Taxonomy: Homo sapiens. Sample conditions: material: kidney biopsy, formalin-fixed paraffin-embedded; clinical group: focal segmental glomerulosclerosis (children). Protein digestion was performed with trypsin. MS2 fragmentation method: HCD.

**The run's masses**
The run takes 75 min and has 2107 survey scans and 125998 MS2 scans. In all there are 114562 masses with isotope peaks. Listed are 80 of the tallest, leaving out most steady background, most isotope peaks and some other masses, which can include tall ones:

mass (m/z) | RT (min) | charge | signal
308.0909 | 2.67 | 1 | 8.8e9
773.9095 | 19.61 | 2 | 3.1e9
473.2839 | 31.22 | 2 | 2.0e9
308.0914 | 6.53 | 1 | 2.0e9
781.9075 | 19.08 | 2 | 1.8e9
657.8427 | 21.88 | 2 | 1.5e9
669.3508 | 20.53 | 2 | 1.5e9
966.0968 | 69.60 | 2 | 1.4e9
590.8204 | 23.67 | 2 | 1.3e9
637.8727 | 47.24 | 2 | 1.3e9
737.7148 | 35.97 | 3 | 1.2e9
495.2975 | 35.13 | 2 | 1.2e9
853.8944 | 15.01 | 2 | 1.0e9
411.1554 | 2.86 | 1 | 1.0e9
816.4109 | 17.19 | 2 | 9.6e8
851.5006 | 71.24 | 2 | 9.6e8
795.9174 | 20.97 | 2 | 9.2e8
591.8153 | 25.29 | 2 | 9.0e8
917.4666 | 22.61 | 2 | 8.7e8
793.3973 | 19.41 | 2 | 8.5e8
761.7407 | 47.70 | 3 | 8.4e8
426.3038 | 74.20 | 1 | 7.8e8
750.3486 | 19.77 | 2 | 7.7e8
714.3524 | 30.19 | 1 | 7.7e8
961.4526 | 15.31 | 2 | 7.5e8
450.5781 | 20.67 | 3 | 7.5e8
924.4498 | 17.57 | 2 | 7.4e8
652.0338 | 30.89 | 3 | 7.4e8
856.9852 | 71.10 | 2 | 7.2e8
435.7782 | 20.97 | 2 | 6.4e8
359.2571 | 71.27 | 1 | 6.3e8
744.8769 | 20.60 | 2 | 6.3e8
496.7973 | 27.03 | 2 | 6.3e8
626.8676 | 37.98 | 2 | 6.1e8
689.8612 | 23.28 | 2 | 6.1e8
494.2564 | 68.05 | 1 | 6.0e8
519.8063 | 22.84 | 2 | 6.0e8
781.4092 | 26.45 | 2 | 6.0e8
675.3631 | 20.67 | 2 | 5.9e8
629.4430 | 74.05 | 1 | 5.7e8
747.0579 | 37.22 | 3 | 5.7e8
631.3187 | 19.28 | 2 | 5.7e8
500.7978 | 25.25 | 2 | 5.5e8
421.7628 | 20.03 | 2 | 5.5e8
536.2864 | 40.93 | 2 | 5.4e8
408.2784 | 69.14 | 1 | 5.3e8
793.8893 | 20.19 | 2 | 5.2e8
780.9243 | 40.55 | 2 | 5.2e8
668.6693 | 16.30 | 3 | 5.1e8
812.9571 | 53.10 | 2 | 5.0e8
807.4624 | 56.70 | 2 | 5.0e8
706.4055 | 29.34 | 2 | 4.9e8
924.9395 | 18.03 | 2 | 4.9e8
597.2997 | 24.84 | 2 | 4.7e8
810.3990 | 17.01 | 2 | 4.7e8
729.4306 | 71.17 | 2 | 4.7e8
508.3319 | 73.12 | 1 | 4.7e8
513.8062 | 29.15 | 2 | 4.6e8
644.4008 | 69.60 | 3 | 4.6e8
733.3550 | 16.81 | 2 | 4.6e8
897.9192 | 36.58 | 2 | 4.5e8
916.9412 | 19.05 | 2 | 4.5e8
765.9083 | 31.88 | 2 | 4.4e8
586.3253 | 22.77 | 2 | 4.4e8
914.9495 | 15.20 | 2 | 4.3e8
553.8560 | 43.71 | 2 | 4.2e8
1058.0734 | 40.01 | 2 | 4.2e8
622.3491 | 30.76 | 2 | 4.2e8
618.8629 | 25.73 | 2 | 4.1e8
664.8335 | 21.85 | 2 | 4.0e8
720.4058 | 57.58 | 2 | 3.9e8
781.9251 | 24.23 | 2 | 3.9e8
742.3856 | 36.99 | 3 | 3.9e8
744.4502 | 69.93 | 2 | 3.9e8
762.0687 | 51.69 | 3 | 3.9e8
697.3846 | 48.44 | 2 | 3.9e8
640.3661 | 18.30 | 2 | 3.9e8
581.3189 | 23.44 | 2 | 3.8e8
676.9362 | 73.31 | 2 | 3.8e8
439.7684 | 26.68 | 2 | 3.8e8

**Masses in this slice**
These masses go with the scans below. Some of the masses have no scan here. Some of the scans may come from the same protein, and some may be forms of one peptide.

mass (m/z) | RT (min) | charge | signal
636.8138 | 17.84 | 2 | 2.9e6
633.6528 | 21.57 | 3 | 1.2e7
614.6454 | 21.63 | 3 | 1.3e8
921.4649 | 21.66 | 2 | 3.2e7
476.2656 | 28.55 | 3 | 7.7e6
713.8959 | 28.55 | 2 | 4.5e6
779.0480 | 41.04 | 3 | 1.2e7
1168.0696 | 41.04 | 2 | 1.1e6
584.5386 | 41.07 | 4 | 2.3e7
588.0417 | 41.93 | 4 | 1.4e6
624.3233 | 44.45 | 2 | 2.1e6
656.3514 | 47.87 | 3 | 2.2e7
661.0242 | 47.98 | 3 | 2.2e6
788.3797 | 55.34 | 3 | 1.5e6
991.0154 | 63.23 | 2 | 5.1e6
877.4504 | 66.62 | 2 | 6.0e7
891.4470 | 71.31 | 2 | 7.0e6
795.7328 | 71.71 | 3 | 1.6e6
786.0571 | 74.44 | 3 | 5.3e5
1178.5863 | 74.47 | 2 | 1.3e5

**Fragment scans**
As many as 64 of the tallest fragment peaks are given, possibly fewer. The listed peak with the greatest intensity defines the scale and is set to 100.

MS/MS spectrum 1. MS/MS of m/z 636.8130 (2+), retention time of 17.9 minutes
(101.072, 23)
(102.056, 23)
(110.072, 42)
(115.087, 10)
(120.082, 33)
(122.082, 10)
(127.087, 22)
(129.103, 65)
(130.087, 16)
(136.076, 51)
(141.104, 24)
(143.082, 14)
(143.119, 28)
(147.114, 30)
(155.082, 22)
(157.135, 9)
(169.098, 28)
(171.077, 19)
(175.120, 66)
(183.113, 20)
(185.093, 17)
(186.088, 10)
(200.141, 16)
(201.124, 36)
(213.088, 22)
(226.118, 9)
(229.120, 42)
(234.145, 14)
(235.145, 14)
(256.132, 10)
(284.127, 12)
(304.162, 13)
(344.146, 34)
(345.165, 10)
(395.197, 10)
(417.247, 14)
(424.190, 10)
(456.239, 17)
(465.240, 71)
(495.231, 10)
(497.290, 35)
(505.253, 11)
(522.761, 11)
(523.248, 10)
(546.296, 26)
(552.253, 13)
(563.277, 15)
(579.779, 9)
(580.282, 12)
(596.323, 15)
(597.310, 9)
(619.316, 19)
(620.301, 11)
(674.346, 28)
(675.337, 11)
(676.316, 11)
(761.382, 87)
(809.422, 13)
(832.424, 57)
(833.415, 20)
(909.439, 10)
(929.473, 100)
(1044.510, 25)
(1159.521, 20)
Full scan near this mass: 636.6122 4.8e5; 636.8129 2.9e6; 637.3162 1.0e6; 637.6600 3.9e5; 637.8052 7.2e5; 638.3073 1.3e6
Peptide matches:
1) LDDPASQEIER (confidence 99%)
Source protein: Aconitate hydratase, mitochondrial (ACO2, Q99798)
Peak labels: [(101.072, "imm. Q"), (102.056, "imm. E"), (141.104, "int. PA-CO"), (169.098, "int. PA"), (175.120, "y1"), (185.093, "int. DP-CO"), (201.124, "a2"), (213.088, "int. DP"), (229.120, "b2"), (256.132, "int. PAS"), (284.127, "int. DPA"), (304.162, "y2"), (344.146, "b3"), (417.247, "y3"), (456.239, "y8-H2O^2+"), (465.240, "y8^2+"), (522.761, "y9^2+"), (546.296, "y4"), (674.346, "y5"), (761.382, "y6"), (832.424, "y7"), (929.473, "y8"), (1044.510, "y9"), (1159.521, "y10")]

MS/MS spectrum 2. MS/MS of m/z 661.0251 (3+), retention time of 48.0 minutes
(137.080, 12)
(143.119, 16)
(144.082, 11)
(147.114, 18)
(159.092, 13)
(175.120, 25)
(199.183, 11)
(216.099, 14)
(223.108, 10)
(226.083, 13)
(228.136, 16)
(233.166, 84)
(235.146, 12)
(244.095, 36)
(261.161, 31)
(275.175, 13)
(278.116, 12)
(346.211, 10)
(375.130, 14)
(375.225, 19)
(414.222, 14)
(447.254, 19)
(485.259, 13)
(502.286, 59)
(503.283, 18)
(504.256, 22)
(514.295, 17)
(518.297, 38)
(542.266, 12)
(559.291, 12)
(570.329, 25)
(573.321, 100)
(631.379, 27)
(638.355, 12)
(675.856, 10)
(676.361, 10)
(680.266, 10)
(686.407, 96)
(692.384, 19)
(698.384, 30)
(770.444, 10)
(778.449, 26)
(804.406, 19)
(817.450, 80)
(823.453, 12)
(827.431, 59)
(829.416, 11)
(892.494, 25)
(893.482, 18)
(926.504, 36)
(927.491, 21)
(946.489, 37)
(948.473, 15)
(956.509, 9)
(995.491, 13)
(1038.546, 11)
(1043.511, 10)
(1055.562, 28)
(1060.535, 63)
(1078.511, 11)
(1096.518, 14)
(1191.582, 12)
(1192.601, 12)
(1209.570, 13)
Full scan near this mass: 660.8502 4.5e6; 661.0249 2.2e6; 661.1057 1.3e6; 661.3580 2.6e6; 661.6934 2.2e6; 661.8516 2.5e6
Peptide matches: no confident match

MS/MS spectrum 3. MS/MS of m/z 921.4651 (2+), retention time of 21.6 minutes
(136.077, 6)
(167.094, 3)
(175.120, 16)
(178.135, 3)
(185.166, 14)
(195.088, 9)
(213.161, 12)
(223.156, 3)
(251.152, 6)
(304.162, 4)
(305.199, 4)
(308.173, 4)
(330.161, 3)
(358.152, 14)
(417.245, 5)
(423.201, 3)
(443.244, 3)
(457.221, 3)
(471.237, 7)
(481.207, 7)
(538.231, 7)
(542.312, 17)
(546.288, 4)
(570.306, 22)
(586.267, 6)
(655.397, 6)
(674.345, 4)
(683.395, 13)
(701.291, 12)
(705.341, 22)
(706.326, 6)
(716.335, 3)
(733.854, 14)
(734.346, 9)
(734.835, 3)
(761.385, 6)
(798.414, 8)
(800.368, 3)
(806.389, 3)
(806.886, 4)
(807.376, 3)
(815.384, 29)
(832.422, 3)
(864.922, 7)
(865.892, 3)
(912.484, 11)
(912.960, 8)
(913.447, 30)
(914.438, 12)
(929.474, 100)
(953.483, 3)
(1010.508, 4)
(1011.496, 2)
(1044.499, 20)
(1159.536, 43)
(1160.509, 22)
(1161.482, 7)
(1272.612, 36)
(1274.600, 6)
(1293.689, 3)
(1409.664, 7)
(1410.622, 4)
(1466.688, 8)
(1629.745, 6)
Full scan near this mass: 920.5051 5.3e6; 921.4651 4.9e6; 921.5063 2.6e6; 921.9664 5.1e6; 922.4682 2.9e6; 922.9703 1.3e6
Compared with scan 1, this peptide measures about 569.30 Da heavier. Shared peaks include scan 1's y3, y4, y5, y6, y7, y8, y9 and y10. Shifted by that mass: that scan's b2 to 798.414 (b7 here), b3 to 913.447 (b8 here).
Peptide matches:
1) IVYGHLDDPASQEIER (confidence 99%)
Source protein: Aconitate hydratase, mitochondrial (ACO2, Q99798)
Peak labels: [(136.077, "imm. Y"), (167.094, "int. GH-CO"), (175.120, "y1"), (185.166, "a2"), (195.088, "int. GH"), (213.161, "b2"), (223.156, "int. HL-CO"), (251.152, "int. HL"), (304.162, "y2"), (308.173, "int. GHL"), (358.152, "int. YGH"), (417.245, "y3"), (423.201, "int. GHLD"), (457.221, "b8^2+"), (471.237, "int. YGHL"), (481.207, "int. HLDD"), (542.312, "a5"), (546.288, "y4"), (570.306, "b5"), (655.397, "a6"), (674.345, "y5"), (683.395, "b6"), (705.341, "y12^2+"), (733.854, "y13^2+"), (761.385, "y6"), (798.414, "b7"), (806.389, "y14-H2O^2+"), (806.886, "y14-H2O^2+ isotope"), (815.384, "y14^2+"), (832.422, "y7"), (864.922, "y15^2+"), (912.960, "p-NH3^2+"), (913.447, "b8"), (929.474, "y8"), (1010.508, "b9"), (1044.499, "y9"), (1159.536, "y10"), (1272.612, "y11"), (1409.664, "y12"), (1466.688, "y13"), (1629.745, "y14")]

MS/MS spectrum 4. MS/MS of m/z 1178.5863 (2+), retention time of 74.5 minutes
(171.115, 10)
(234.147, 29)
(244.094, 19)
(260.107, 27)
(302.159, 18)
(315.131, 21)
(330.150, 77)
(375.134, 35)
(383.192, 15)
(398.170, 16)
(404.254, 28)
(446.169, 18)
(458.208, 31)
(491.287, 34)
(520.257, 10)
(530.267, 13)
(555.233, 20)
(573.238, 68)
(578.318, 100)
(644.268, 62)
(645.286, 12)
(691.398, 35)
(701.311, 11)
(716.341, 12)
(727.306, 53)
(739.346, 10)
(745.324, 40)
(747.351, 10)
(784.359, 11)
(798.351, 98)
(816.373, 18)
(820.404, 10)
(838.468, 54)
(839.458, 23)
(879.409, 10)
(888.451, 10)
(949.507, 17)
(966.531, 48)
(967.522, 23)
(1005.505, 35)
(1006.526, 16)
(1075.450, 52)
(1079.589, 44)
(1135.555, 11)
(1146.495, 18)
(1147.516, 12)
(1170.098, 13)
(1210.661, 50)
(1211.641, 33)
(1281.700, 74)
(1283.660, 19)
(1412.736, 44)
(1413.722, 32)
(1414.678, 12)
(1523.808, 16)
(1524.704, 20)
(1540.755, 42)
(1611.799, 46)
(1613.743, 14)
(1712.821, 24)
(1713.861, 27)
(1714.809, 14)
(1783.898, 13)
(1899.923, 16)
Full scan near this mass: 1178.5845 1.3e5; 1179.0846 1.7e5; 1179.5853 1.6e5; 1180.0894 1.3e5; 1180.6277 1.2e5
Peptide matches:
1) [+27.9949]-VAMQDATAQMAMLQFISSGLSK (confidence 90%)
Source protein: Aconitate hydratase, mitochondrial (ACO2, Q99798)
Peak labels: [(171.115, "a2"), (234.147, "y2"), (244.094, "int. QD"), (260.107, "int. MQ"), (302.159, "a3"), (315.131, "int. QDA"), (330.150, "b3"), (375.134, "int. MQD"), (404.254, "y4"), (458.208, "b4"), (491.287, "y5"), (555.233, "b5-H2O"), (573.238, "b5"), (578.318, "y6"), (644.268, "b6"), (691.398, "y7"), (727.306, "b7-H2O"), (745.324, "b7"), (798.351, "b8-H2O"), (816.373, "b8"), (838.468, "y8"), (949.507, "y9-NH3"), (966.531, "y9"), (1005.505, "y19-NH3^2+"), (1075.450, "b10"), (1079.589, "y10"), (1146.495, "b11"), (1210.661, "y11"), (1281.700, "y12"), (1412.736, "y13"), (1611.799, "y15"), (1783.898, "y17")]

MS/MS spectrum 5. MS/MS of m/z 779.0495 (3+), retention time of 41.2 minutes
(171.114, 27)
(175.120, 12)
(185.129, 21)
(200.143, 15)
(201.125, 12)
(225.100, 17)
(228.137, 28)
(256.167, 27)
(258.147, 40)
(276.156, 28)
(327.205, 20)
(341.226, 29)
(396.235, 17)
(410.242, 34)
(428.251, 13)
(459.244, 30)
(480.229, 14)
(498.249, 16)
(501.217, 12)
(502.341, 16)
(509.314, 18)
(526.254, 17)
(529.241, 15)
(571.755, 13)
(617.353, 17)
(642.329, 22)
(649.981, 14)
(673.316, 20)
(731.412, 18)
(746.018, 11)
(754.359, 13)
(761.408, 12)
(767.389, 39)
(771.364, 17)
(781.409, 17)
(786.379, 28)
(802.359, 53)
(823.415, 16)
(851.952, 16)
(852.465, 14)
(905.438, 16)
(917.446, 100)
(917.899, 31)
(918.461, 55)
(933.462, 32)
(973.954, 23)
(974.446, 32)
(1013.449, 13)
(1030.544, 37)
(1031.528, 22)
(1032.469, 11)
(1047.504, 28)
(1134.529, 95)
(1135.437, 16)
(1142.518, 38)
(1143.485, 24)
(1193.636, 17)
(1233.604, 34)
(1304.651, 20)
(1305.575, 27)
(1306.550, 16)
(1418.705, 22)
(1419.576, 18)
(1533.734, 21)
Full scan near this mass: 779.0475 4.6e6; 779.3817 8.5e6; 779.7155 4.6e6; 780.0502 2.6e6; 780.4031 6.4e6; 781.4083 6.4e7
Peptide matches:
1) VAMSHFEPNEYIHYDLLEK (confidence 99%)
Source protein: Aconitate hydratase, mitochondrial (ACO2, Q99798)
Peak labels: [(171.114, "b2"), (258.147, "y2-H2O"), (276.156, "y2"), (459.244, "y7^2+"), (498.249, "a5"), (526.254, "b5"), (529.241, "int. IHYD"), (571.755, "b10^2+"), (617.353, "y5"), (673.316, "b6"), (746.018, "y18^3+"), (754.359, "int. PNEYIH"), (767.389, "y12^2+"), (802.359, "b7"), (905.438, "y14^2+"), (973.954, "b16^2+"), (1013.449, "b9"), (1030.544, "y8"), (1142.518, "b10"), (1193.636, "y9"), (1304.651, "y10-H2O"), (1305.575, "b11"), (1418.705, "y11-H2O"), (1533.734, "y12")]

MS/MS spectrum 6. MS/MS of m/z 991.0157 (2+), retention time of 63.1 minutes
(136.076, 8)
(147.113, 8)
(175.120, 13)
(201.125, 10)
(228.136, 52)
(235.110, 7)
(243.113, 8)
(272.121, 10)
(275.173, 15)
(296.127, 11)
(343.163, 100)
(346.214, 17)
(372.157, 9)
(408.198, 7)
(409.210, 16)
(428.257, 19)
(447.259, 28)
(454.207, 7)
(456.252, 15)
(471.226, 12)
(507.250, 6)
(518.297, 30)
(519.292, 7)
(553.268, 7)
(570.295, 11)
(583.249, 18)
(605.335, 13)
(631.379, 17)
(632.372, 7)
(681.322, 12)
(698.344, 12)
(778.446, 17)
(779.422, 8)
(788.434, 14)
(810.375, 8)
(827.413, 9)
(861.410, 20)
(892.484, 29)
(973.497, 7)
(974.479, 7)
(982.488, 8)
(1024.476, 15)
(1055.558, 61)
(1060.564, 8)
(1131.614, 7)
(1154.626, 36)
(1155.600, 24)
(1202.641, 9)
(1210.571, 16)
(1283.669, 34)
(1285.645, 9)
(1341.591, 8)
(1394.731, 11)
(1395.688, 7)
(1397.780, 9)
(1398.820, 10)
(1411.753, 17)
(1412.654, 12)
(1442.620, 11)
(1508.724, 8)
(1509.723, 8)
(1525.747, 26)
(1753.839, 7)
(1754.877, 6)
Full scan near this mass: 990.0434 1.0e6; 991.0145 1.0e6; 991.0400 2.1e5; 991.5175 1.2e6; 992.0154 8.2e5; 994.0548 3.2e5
Peptide matches:
1) AK[+27.9949]DINQEVYNFLATAGAK (confidence 80%)
2) [+27.9949]-AKDINQEVYNFLATAGAK (confidence 5%)
Localization is not certain.
Source protein: Aconitate hydratase, mitochondrial (ACO2, Q99798)
Peak labels for the first candidate: [(136.076, "imm. Y"), (147.113, "y1"), (201.125, "y2-NH3"), (228.136, "b2"), (275.173, "y3"), (343.163, "b3"), (346.214, "y4"), (447.259, "y5"), (456.252, "b4"), (518.297, "y6"), (553.268, "b5-NH3"), (570.295, "b5"), (631.379, "y7"), (681.322, "b6-NH3"), (698.344, "b6"), (778.446, "y8"), (810.375, "b7-NH3"), (892.484, "y9"), (982.488, "p-NH3^2+"), (1055.558, "y10"), (1154.626, "y11"), (1283.669, "y12"), (1508.724, "y14-NH3"), (1509.723, "y14-NH3 isotope")]

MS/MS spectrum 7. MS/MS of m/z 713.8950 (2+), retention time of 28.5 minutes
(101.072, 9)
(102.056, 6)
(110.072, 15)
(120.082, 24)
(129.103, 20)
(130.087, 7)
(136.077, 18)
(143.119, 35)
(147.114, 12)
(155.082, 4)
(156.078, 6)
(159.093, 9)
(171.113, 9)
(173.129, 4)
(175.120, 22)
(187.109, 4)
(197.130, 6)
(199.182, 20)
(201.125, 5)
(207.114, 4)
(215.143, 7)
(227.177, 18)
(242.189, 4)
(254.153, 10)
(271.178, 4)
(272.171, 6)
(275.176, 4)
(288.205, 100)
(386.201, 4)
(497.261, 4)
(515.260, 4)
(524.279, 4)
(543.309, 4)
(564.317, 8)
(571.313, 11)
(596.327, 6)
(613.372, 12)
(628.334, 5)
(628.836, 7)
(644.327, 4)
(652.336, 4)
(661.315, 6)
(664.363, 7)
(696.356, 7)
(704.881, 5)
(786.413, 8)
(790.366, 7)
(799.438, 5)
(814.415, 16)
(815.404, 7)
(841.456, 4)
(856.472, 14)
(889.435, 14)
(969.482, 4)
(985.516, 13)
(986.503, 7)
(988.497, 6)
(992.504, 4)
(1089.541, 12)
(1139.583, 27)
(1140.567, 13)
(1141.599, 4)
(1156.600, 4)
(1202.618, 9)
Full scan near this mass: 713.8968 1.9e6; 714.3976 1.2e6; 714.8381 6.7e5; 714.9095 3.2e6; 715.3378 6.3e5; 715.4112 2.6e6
Peptide matches:
1) VAEK[+14.0157]EGWPLDIR (confidence 90%)
Source protein: Aconitate hydratase, mitochondrial (ACO2, Q99798)
Peak labels: [(102.056, "imm. E"), (143.119, "a2"), (159.093, "imm. W"), (171.113, "b2"), (175.120, "y1"), (271.178, "y2-NH3"), (288.205, "y2"), (386.201, "y3-NH3"), (515.260, "int. K[+14.0157]EGW"), (564.317, "y9^2+"), (571.313, "b5"), (613.372, "y5"), (628.334, "b6"), (628.836, "y10^2+"), (664.363, "y11^2+"), (704.881, "p-H2O^2+"), (814.415, "b7"), (856.472, "y7"), (985.516, "y8"), (1139.583, "b10")]

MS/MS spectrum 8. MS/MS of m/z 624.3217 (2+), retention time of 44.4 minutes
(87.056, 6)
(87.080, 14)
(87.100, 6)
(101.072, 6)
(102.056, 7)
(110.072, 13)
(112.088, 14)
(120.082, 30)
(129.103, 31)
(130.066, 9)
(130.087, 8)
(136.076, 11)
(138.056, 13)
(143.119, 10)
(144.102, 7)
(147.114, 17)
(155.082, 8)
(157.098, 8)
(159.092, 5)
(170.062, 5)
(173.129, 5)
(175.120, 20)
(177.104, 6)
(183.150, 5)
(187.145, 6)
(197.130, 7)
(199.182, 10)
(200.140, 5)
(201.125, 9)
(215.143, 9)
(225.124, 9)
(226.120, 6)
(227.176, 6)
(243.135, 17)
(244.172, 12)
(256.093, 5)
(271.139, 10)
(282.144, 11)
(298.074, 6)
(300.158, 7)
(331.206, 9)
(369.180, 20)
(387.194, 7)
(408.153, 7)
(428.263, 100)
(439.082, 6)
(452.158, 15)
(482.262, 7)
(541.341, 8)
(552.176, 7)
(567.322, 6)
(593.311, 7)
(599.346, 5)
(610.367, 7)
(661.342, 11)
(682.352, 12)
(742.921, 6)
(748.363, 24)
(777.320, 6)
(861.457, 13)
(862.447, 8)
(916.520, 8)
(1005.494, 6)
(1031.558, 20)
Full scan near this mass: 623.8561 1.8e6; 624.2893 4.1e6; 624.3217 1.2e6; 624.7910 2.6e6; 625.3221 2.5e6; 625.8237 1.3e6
Peptide matches:
1) [+27.9949]-LTGSLSGWSSPK (confidence 85%)
Source protein: Aconitate hydratase, mitochondrial (ACO2, Q99798)
Peak labels: [(129.103, "y1-H2O"), (130.087, "y1-NH3"), (147.114, "y1"), (159.092, "imm. W"), (215.143, "a2"), (225.124, "b2-H2O"), (243.135, "b2"), (244.172, "y2"), (282.144, "b3-H2O"), (300.158, "b3"), (331.206, "y3"), (369.180, "b4-H2O"), (387.194, "b4"), (482.262, "b5-H2O"), (661.342, "y6"), (748.363, "y7"), (861.457, "y8"), (1005.494, "y10")]

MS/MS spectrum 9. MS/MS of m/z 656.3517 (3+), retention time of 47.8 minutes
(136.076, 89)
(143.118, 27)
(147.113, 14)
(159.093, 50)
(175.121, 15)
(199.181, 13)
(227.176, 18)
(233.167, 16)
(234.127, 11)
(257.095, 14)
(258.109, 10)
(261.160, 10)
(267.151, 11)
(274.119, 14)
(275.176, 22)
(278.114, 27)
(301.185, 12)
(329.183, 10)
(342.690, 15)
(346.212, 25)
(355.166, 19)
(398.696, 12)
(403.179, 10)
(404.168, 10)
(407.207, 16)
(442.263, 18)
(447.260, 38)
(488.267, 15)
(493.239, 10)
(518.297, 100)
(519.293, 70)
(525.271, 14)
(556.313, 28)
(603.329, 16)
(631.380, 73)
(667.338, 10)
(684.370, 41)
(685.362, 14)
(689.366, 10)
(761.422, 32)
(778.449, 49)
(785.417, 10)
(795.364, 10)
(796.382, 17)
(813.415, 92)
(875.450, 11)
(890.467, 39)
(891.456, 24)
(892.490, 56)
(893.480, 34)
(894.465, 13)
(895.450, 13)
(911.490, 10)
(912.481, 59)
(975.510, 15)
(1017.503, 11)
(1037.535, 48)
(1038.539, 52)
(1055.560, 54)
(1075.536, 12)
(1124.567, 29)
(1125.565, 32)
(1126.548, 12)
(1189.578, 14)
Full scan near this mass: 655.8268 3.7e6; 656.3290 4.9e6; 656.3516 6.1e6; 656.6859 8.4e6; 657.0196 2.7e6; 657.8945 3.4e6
Peptide matches:
1) AK[+14.0157]DINQEVYNFLATAGAK (confidence 70%)
2) AKD[+14.0157]INQEVYNFLATAGAK (confidence 20%)
Localization is not certain.
Source protein: Aconitate hydratase, mitochondrial (ACO2, Q99798)
Peak labels for the first candidate: [(136.076, "imm. Y"), (147.113, "y1"), (233.167, "int. FL-CO"), (258.109, "int. QE"), (261.160, "int. FL"), (275.176, "y3"), (278.114, "int. YN"), (301.185, "a3"), (329.183, "b3"), (342.690, "b6^2+"), (346.212, "y4"), (398.696, "b7-NH3^2+"), (407.207, "b7^2+"), (442.263, "b4"), (447.260, "y5"), (518.297, "y6"), (556.313, "b5"), (631.380, "y7"), (667.338, "b6-NH3"), (684.370, "b6"), (761.422, "y8-NH3"), (778.449, "y8"), (785.417, "a7"), (796.382, "b7-NH3"), (813.415, "b7"), (875.450, "b16^2+"), (892.490, "y9"), (894.465, "b8-H2O"), (895.450, "b8-NH3"), (912.481, "b8"), (1037.535, "y10-H2O"), (1038.539, "y10-NH3"), (1055.560, "y10"), (1075.536, "b9"), (1189.578, "b10")]

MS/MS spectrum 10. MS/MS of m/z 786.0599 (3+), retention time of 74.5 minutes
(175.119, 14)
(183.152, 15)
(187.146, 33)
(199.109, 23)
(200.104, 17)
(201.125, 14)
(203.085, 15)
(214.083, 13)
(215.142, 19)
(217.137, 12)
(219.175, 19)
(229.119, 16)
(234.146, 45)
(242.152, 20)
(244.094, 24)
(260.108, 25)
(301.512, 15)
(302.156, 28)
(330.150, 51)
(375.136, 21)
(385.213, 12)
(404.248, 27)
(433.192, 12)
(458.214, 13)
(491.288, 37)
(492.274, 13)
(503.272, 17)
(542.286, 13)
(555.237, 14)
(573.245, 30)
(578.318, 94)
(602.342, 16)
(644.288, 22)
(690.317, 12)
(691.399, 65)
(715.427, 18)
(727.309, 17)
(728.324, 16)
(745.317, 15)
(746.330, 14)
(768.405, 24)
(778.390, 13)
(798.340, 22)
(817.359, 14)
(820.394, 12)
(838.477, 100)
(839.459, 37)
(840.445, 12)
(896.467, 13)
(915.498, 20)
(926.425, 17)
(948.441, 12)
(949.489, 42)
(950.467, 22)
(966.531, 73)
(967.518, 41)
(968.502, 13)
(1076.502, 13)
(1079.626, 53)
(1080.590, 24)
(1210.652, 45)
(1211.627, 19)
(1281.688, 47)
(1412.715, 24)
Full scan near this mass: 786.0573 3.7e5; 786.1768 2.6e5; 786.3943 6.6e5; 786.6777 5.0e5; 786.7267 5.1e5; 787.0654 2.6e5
Same neutral mass as scan 4, at another charge and at about the same time. Recurring here: scan 4's y5, y6, y7, y8, y9, y11, y12 and y13.
Peptide matches:
1) [+27.9949]-VAMQDATAQMAMLQFISSGLSK (confidence 85%)
Source protein: Aconitate hydratase, mitochondrial (ACO2, Q99798)
Peak labels: [(199.109, "b2"), (200.104, "int. AQ"), (201.125, "int. IS"), (203.085, "int. AM"), (234.146, "y2"), (242.152, "int. LQ"), (244.094, "int. QD"), (260.108, "int. MQ"), (302.156, "a3"), (330.150, "b3"), (375.136, "int. MQD"), (404.248, "y4"), (458.214, "b4"), (491.288, "y5"), (573.245, "b5"), (578.318, "y6"), (691.399, "y7"), (727.309, "b7-H2O"), (745.317, "b7"), (798.340, "b8-H2O"), (838.477, "y8"), (926.425, "b9-H2O"), (949.489, "y9-NH3"), (966.531, "y9"), (1079.626, "y10"), (1210.652, "y11"), (1281.688, "y12"), (1412.715, "y13")]

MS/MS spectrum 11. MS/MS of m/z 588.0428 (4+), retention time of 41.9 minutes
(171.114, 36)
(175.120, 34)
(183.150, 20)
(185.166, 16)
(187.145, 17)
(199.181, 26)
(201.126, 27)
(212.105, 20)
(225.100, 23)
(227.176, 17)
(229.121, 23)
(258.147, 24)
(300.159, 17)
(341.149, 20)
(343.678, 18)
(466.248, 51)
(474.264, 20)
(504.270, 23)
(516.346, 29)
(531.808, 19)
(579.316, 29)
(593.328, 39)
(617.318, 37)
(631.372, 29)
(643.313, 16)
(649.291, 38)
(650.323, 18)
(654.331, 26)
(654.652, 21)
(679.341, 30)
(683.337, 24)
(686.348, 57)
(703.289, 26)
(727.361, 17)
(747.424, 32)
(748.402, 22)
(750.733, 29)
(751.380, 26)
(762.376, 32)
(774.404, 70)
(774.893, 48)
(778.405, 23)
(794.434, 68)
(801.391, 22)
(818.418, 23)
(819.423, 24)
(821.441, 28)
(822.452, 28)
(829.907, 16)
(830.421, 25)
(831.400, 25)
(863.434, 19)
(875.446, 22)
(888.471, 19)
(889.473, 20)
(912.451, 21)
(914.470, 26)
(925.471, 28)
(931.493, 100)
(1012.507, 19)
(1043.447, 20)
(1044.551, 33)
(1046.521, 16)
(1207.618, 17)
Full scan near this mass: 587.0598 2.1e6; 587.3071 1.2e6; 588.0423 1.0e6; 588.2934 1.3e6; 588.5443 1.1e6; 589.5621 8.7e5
Peptide matches:
1) VAMSHFEPNEYIHYD[+14.0157]LLEK (confidence 35%)
2) VAMSHFEPNEYIHYDLLE[+14.0157]K (confidence 25%)
3) VAMSHFEPNEYIHYDLLEK[+14.0157] (confidence 5%)
Localization is not certain.
Source protein: Aconitate hydratase, mitochondrial (ACO2, Q99798), if the peptide is right
Peak labels for the first candidate: [(171.114, "b2"), (258.147, "y2-H2O"), (341.149, "int. EPN"), (466.248, "y7^2+"), (631.372, "y5"), (654.331, "y15^3+"), (683.337, "y16^3+"), (774.404, "y12^2+"), (794.434, "y6"), (829.907, "y13-H2O^2+"), (912.451, "y14^2+"), (914.470, "y7-NH3"), (931.493, "y7")]

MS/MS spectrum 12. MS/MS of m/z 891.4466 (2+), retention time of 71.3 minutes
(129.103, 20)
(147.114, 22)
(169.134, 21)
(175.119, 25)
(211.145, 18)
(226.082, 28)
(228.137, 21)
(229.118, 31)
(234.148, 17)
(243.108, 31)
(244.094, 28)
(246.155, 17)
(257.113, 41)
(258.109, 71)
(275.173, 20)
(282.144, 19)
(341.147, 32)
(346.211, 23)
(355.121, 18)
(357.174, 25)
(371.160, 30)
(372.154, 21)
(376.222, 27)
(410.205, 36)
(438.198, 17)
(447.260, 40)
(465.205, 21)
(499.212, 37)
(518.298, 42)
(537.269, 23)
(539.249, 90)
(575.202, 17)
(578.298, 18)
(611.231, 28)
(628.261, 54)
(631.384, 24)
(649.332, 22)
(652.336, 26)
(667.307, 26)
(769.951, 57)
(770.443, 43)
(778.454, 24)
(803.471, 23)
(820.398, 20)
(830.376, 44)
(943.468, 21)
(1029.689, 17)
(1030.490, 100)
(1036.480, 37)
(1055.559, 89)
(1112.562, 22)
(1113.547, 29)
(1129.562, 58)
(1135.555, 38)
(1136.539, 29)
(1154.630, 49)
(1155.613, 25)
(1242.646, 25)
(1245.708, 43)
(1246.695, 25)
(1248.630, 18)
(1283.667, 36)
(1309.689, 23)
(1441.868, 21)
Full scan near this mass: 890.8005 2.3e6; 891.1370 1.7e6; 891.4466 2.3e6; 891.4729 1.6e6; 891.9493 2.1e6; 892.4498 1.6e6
Peptide matches:
1) [+27.9949]-DINQEVYNFLATAGAK (confidence 85%)
Source protein: Aconitate hydratase, mitochondrial (ACO2, Q99798)
Peak labels: [(129.103, "y1-H2O"), (147.114, "y1"), (229.118, "a2"), (257.113, "b2"), (275.173, "y3"), (346.211, "y4"), (371.160, "b3"), (372.154, "int. NQE"), (447.260, "y5"), (499.212, "b4"), (518.298, "y6"), (611.231, "b5-NH3"), (628.261, "b5"), (631.384, "y7"), (778.454, "y8"), (1055.559, "y10"), (1154.630, "y11"), (1283.667, "y12")]

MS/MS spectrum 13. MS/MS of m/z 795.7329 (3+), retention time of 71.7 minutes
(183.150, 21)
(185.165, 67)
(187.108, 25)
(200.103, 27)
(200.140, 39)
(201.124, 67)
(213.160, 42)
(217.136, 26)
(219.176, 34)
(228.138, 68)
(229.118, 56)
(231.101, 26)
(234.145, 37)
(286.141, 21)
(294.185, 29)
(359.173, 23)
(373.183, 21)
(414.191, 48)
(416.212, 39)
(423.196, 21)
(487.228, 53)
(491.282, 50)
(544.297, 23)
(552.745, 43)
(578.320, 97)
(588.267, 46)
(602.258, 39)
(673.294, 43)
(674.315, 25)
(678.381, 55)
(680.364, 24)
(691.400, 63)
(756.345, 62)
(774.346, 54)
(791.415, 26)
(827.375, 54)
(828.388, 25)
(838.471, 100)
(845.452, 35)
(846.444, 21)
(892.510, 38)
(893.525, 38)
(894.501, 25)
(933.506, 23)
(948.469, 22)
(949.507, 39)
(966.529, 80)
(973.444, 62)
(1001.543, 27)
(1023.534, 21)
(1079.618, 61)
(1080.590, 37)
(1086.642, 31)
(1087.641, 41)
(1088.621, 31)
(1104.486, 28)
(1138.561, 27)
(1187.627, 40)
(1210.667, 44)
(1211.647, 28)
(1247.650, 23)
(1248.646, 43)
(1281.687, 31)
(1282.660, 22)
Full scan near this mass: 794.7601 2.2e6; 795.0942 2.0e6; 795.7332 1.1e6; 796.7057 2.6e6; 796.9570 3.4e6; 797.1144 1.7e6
Relative to scan 4, this peptide measures about 29.02 Da heavier. The peaks in common include that scan's y2, y5, y6, y7, y8, y9, y11 and y12. Shifted by that mass: scan 4's b3 to 359.173, b4 to 487.228, b5 to 602.258, b6 to 673.294, b7 to 774.346.
Peptide matches:
1) [+57.0215]-VAMQDATAQMAMLQFISSGLSK (confidence 70%)
Source protein: Aconitate hydratase, mitochondrial (ACO2, Q99798), if the peptide is right
Peak labels: [(200.103, "int. AQ"), (200.140, "a2"), (201.124, "int. IS"), (228.138, "b2"), (234.145, "y2"), (359.173, "b3"), (487.228, "b4"), (491.282, "y5"), (578.320, "y6"), (602.258, "b5"), (673.294, "b6"), (691.400, "y7"), (756.345, "b7-H2O"), (774.346, "b7"), (827.375, "b8-H2O"), (838.471, "y8"), (949.507, "y9-NH3"), (966.529, "y9"), (973.444, "b9"), (1079.618, "y10"), (1104.486, "b10"), (1210.667, "y11"), (1281.687, "y12")]

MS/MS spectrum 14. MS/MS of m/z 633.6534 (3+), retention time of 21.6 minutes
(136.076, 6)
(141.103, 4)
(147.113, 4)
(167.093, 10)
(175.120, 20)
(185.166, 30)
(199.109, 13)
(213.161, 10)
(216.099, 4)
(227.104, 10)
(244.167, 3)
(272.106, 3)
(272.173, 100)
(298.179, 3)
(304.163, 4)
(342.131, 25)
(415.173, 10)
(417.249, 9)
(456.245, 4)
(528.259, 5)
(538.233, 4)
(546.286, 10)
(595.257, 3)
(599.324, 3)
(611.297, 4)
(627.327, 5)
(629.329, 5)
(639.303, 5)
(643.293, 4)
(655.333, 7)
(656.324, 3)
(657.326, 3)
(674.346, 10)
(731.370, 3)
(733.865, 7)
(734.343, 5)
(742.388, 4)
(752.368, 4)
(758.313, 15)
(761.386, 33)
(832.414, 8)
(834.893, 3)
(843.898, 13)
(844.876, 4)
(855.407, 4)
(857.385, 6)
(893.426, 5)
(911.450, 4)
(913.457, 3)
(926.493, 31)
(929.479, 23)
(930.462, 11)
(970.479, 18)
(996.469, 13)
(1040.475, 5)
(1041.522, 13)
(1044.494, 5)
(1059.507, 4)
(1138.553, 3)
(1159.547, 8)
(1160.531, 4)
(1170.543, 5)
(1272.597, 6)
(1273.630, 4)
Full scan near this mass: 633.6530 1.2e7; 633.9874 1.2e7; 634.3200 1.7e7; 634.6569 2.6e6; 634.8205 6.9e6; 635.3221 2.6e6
Compared with scan 3, the neutral mass is about 57.02 Da heavier. The peaks in common include scan 3's y3, y4, y5, y6, y7, y8, y9 and y11. Shifted by that mass, divided by the ion's charge: scan 3's b5 to 627.327, b8 to 970.479, y14^2+ to 843.898, y15^2+ to 893.426.
Peptide matches:
1) IVYGH[+57.0215]LDDPASQEIER (confidence 70%)
Source protein: Aconitate hydratase, mitochondrial (ACO2, Q99798), if the peptide is right
Peak labels: [(136.076, "imm. Y"), (175.120, "y1"), (185.166, "a2"), (213.161, "b2"), (304.163, "y2"), (415.173, "int. YGH[+57.0215]"), (417.249, "y3"), (528.259, "int. YGH[+57.0215]L"), (546.286, "y4"), (627.327, "b5"), (656.324, "y5-H2O"), (657.326, "y5-NH3"), (674.346, "y5"), (761.386, "y6"), (832.414, "y7"), (834.893, "y14-H2O^2+"), (843.898, "y14^2+"), (893.426, "y15^2+"), (911.450, "y8-H2O"), (929.479, "y8"), (970.479, "b8"), (1044.494, "y9"), (1138.553, "b10"), (1272.597, "y11")]

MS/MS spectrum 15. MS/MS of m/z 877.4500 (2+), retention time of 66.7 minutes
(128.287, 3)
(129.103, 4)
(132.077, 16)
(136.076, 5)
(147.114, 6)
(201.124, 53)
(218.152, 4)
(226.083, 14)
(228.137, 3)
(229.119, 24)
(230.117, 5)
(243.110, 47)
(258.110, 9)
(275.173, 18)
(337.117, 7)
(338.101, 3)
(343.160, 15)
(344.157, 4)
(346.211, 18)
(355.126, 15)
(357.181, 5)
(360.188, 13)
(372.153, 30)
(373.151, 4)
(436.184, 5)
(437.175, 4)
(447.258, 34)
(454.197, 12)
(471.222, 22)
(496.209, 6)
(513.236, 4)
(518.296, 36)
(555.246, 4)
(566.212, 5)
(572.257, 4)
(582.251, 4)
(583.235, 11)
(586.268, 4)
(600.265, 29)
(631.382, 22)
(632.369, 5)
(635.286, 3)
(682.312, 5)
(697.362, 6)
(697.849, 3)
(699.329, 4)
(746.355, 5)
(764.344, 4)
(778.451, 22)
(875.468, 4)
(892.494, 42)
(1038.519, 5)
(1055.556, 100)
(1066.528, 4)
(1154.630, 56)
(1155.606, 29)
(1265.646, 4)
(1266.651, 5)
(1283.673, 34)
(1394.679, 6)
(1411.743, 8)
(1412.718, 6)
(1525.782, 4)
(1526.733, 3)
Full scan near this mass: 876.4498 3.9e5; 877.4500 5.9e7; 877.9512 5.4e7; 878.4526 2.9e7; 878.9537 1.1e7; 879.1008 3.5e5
Against scan 12, the neutral mass is about 27.99 Da lighter. Recurring here: that scan's y4, y5, y6, y7, y8, y10, y11 and y12. Moved by the same mass: scan 12's b2 to 229.119, b3 to 343.160, b4 to 471.222, b5 to 600.265.
Peptide matches:
1) DINQEVYNFLATAGAK (confidence 99%)
Source protein: Aconitate hydratase, mitochondrial (ACO2, Q99798)
Peak labels: [(129.103, "y1-H2O"), (136.076, "imm. Y"), (147.114, "y1"), (201.124, "a2"), (218.152, "y2"), (228.137, "int. IN"), (229.119, "b2"), (230.117, "int. TAG"), (243.110, "int. NQ"), (258.110, "int. QE"), (275.173, "y3"), (343.160, "b3"), (346.211, "y4"), (357.181, "int. QEV"), (372.153, "int. NQE"), (447.258, "y5"), (454.197, "b4-NH3"), (471.222, "b4"), (518.296, "y6"), (582.251, "b5-H2O"), (583.235, "b5-NH3"), (600.265, "b5"), (631.382, "y7"), (682.312, "b6-NH3"), (697.362, "y13-H2O^2+"), (697.849, "y13-NH3^2+"), (699.329, "b6"), (778.451, "y8"), (875.468, "y9-NH3"), (892.494, "y9"), (1055.556, "y10"), (1154.630, "y11"), (1266.651, "y12-NH3"), (1283.673, "y12"), (1411.743, "y13"), (1525.782, "y14")]

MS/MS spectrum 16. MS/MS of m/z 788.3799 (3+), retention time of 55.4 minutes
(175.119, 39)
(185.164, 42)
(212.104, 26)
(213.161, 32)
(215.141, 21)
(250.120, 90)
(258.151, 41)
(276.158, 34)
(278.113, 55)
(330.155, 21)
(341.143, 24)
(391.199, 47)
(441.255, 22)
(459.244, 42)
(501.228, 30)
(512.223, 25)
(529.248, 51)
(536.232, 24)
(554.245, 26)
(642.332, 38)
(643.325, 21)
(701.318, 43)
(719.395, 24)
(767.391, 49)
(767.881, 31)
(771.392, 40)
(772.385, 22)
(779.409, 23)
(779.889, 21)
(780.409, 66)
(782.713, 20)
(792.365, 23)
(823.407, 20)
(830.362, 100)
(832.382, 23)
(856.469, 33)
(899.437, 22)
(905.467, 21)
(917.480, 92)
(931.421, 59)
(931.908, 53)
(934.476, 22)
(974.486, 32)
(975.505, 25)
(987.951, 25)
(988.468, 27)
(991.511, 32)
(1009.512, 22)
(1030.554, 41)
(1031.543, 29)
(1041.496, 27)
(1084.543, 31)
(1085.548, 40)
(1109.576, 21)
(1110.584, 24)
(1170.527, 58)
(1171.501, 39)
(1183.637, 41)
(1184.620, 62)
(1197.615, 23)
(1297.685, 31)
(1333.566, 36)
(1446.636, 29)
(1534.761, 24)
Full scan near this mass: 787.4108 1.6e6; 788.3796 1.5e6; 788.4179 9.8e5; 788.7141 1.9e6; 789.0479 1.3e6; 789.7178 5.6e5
Peptide matches:
1) [+27.9949]-VAMSHFEPNEYIHYDLLEK (confidence 35%)
Source protein: Aconitate hydratase, mitochondrial (ACO2, Q99798), if the peptide is right
Peak labels: [(258.151, "y2-H2O"), (276.158, "y2"), (330.155, "b3"), (459.244, "y7^2+"), (512.223, "b9-H2O^2+"), (529.248, "int. IHYD"), (536.232, "b5-H2O"), (554.245, "b5"), (701.318, "b6"), (767.391, "y12^2+"), (780.409, "y6"), (782.713, "p-NH3^3+"), (792.365, "b13^2+"), (823.407, "y13-NH3^2+"), (830.362, "b7"), (917.480, "y7"), (931.421, "b15^2+"), (987.951, "b16^2+"), (1030.554, "y8"), (1333.566, "b11"), (1446.636, "b12")]

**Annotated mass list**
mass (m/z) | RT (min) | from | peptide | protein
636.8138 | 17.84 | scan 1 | LDDPASQEIER | ACO2
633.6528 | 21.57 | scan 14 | IVYGH[+57.0215]LDDPASQEIER (uncertain) | ACO2, if the peptide is right
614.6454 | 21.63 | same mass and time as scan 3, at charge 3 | IVYGHLDDPASQEIER | ACO2
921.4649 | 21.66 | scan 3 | IVYGHLDDPASQEIER | ACO2
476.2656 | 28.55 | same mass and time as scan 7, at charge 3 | VAEK[+14.0157]EGWPLDIR | ACO2
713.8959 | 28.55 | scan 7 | VAEK[+14.0157]EGWPLDIR | ACO2
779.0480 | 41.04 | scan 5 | VAMSHFEPNEYIHYDLLEK | ACO2
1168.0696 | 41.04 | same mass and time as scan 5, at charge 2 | VAMSHFEPNEYIHYDLLEK | ACO2
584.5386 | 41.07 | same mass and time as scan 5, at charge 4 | VAMSHFEPNEYIHYDLLEK | ACO2
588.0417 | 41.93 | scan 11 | VAMSHFEPNEYIHYD[+14.0157]LLEK (only a guess) | ACO2, if the peptide is right
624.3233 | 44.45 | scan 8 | [+27.9949]-LTGSLSGWSSPK | ACO2
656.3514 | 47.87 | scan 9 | AK[+14.0157]DINQEVYNFLATAGAK (site uncertain) | ACO2
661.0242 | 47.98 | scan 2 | unknown | -
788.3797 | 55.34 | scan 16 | [+27.9949]-VAMSHFEPNEYIHYDLLEK (only a guess) | ACO2, if the peptide is right
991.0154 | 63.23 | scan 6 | AK[+27.9949]DINQEVYNFLATAGAK (site uncertain) | ACO2
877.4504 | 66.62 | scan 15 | DINQEVYNFLATAGAK | ACO2
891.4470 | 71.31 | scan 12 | [+27.9949]-DINQEVYNFLATAGAK | ACO2
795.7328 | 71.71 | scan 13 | [+57.0215]-VAMQDATAQMAMLQFISSGLSK (uncertain) | ACO2, if the peptide is right
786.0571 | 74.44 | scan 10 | [+27.9949]-VAMQDATAQMAMLQFISSGLSK | ACO2
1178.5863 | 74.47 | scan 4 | [+27.9949]-VAMQDATAQMAMLQFISSGLSK | ACO2

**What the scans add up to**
- Scans 1, 3, 4, 5, 6, 7, 8, 9, 10, 12 and 15: 8 peptides of Aconitate hydratase, mitochondrial (ACO2, Q99798). These scans cover residues 32-50, 69-84, 96-117, 143-160, 234-245 and 367-378 of its 780 residues. Scans 11, 13, 14 and 16 may belong here too.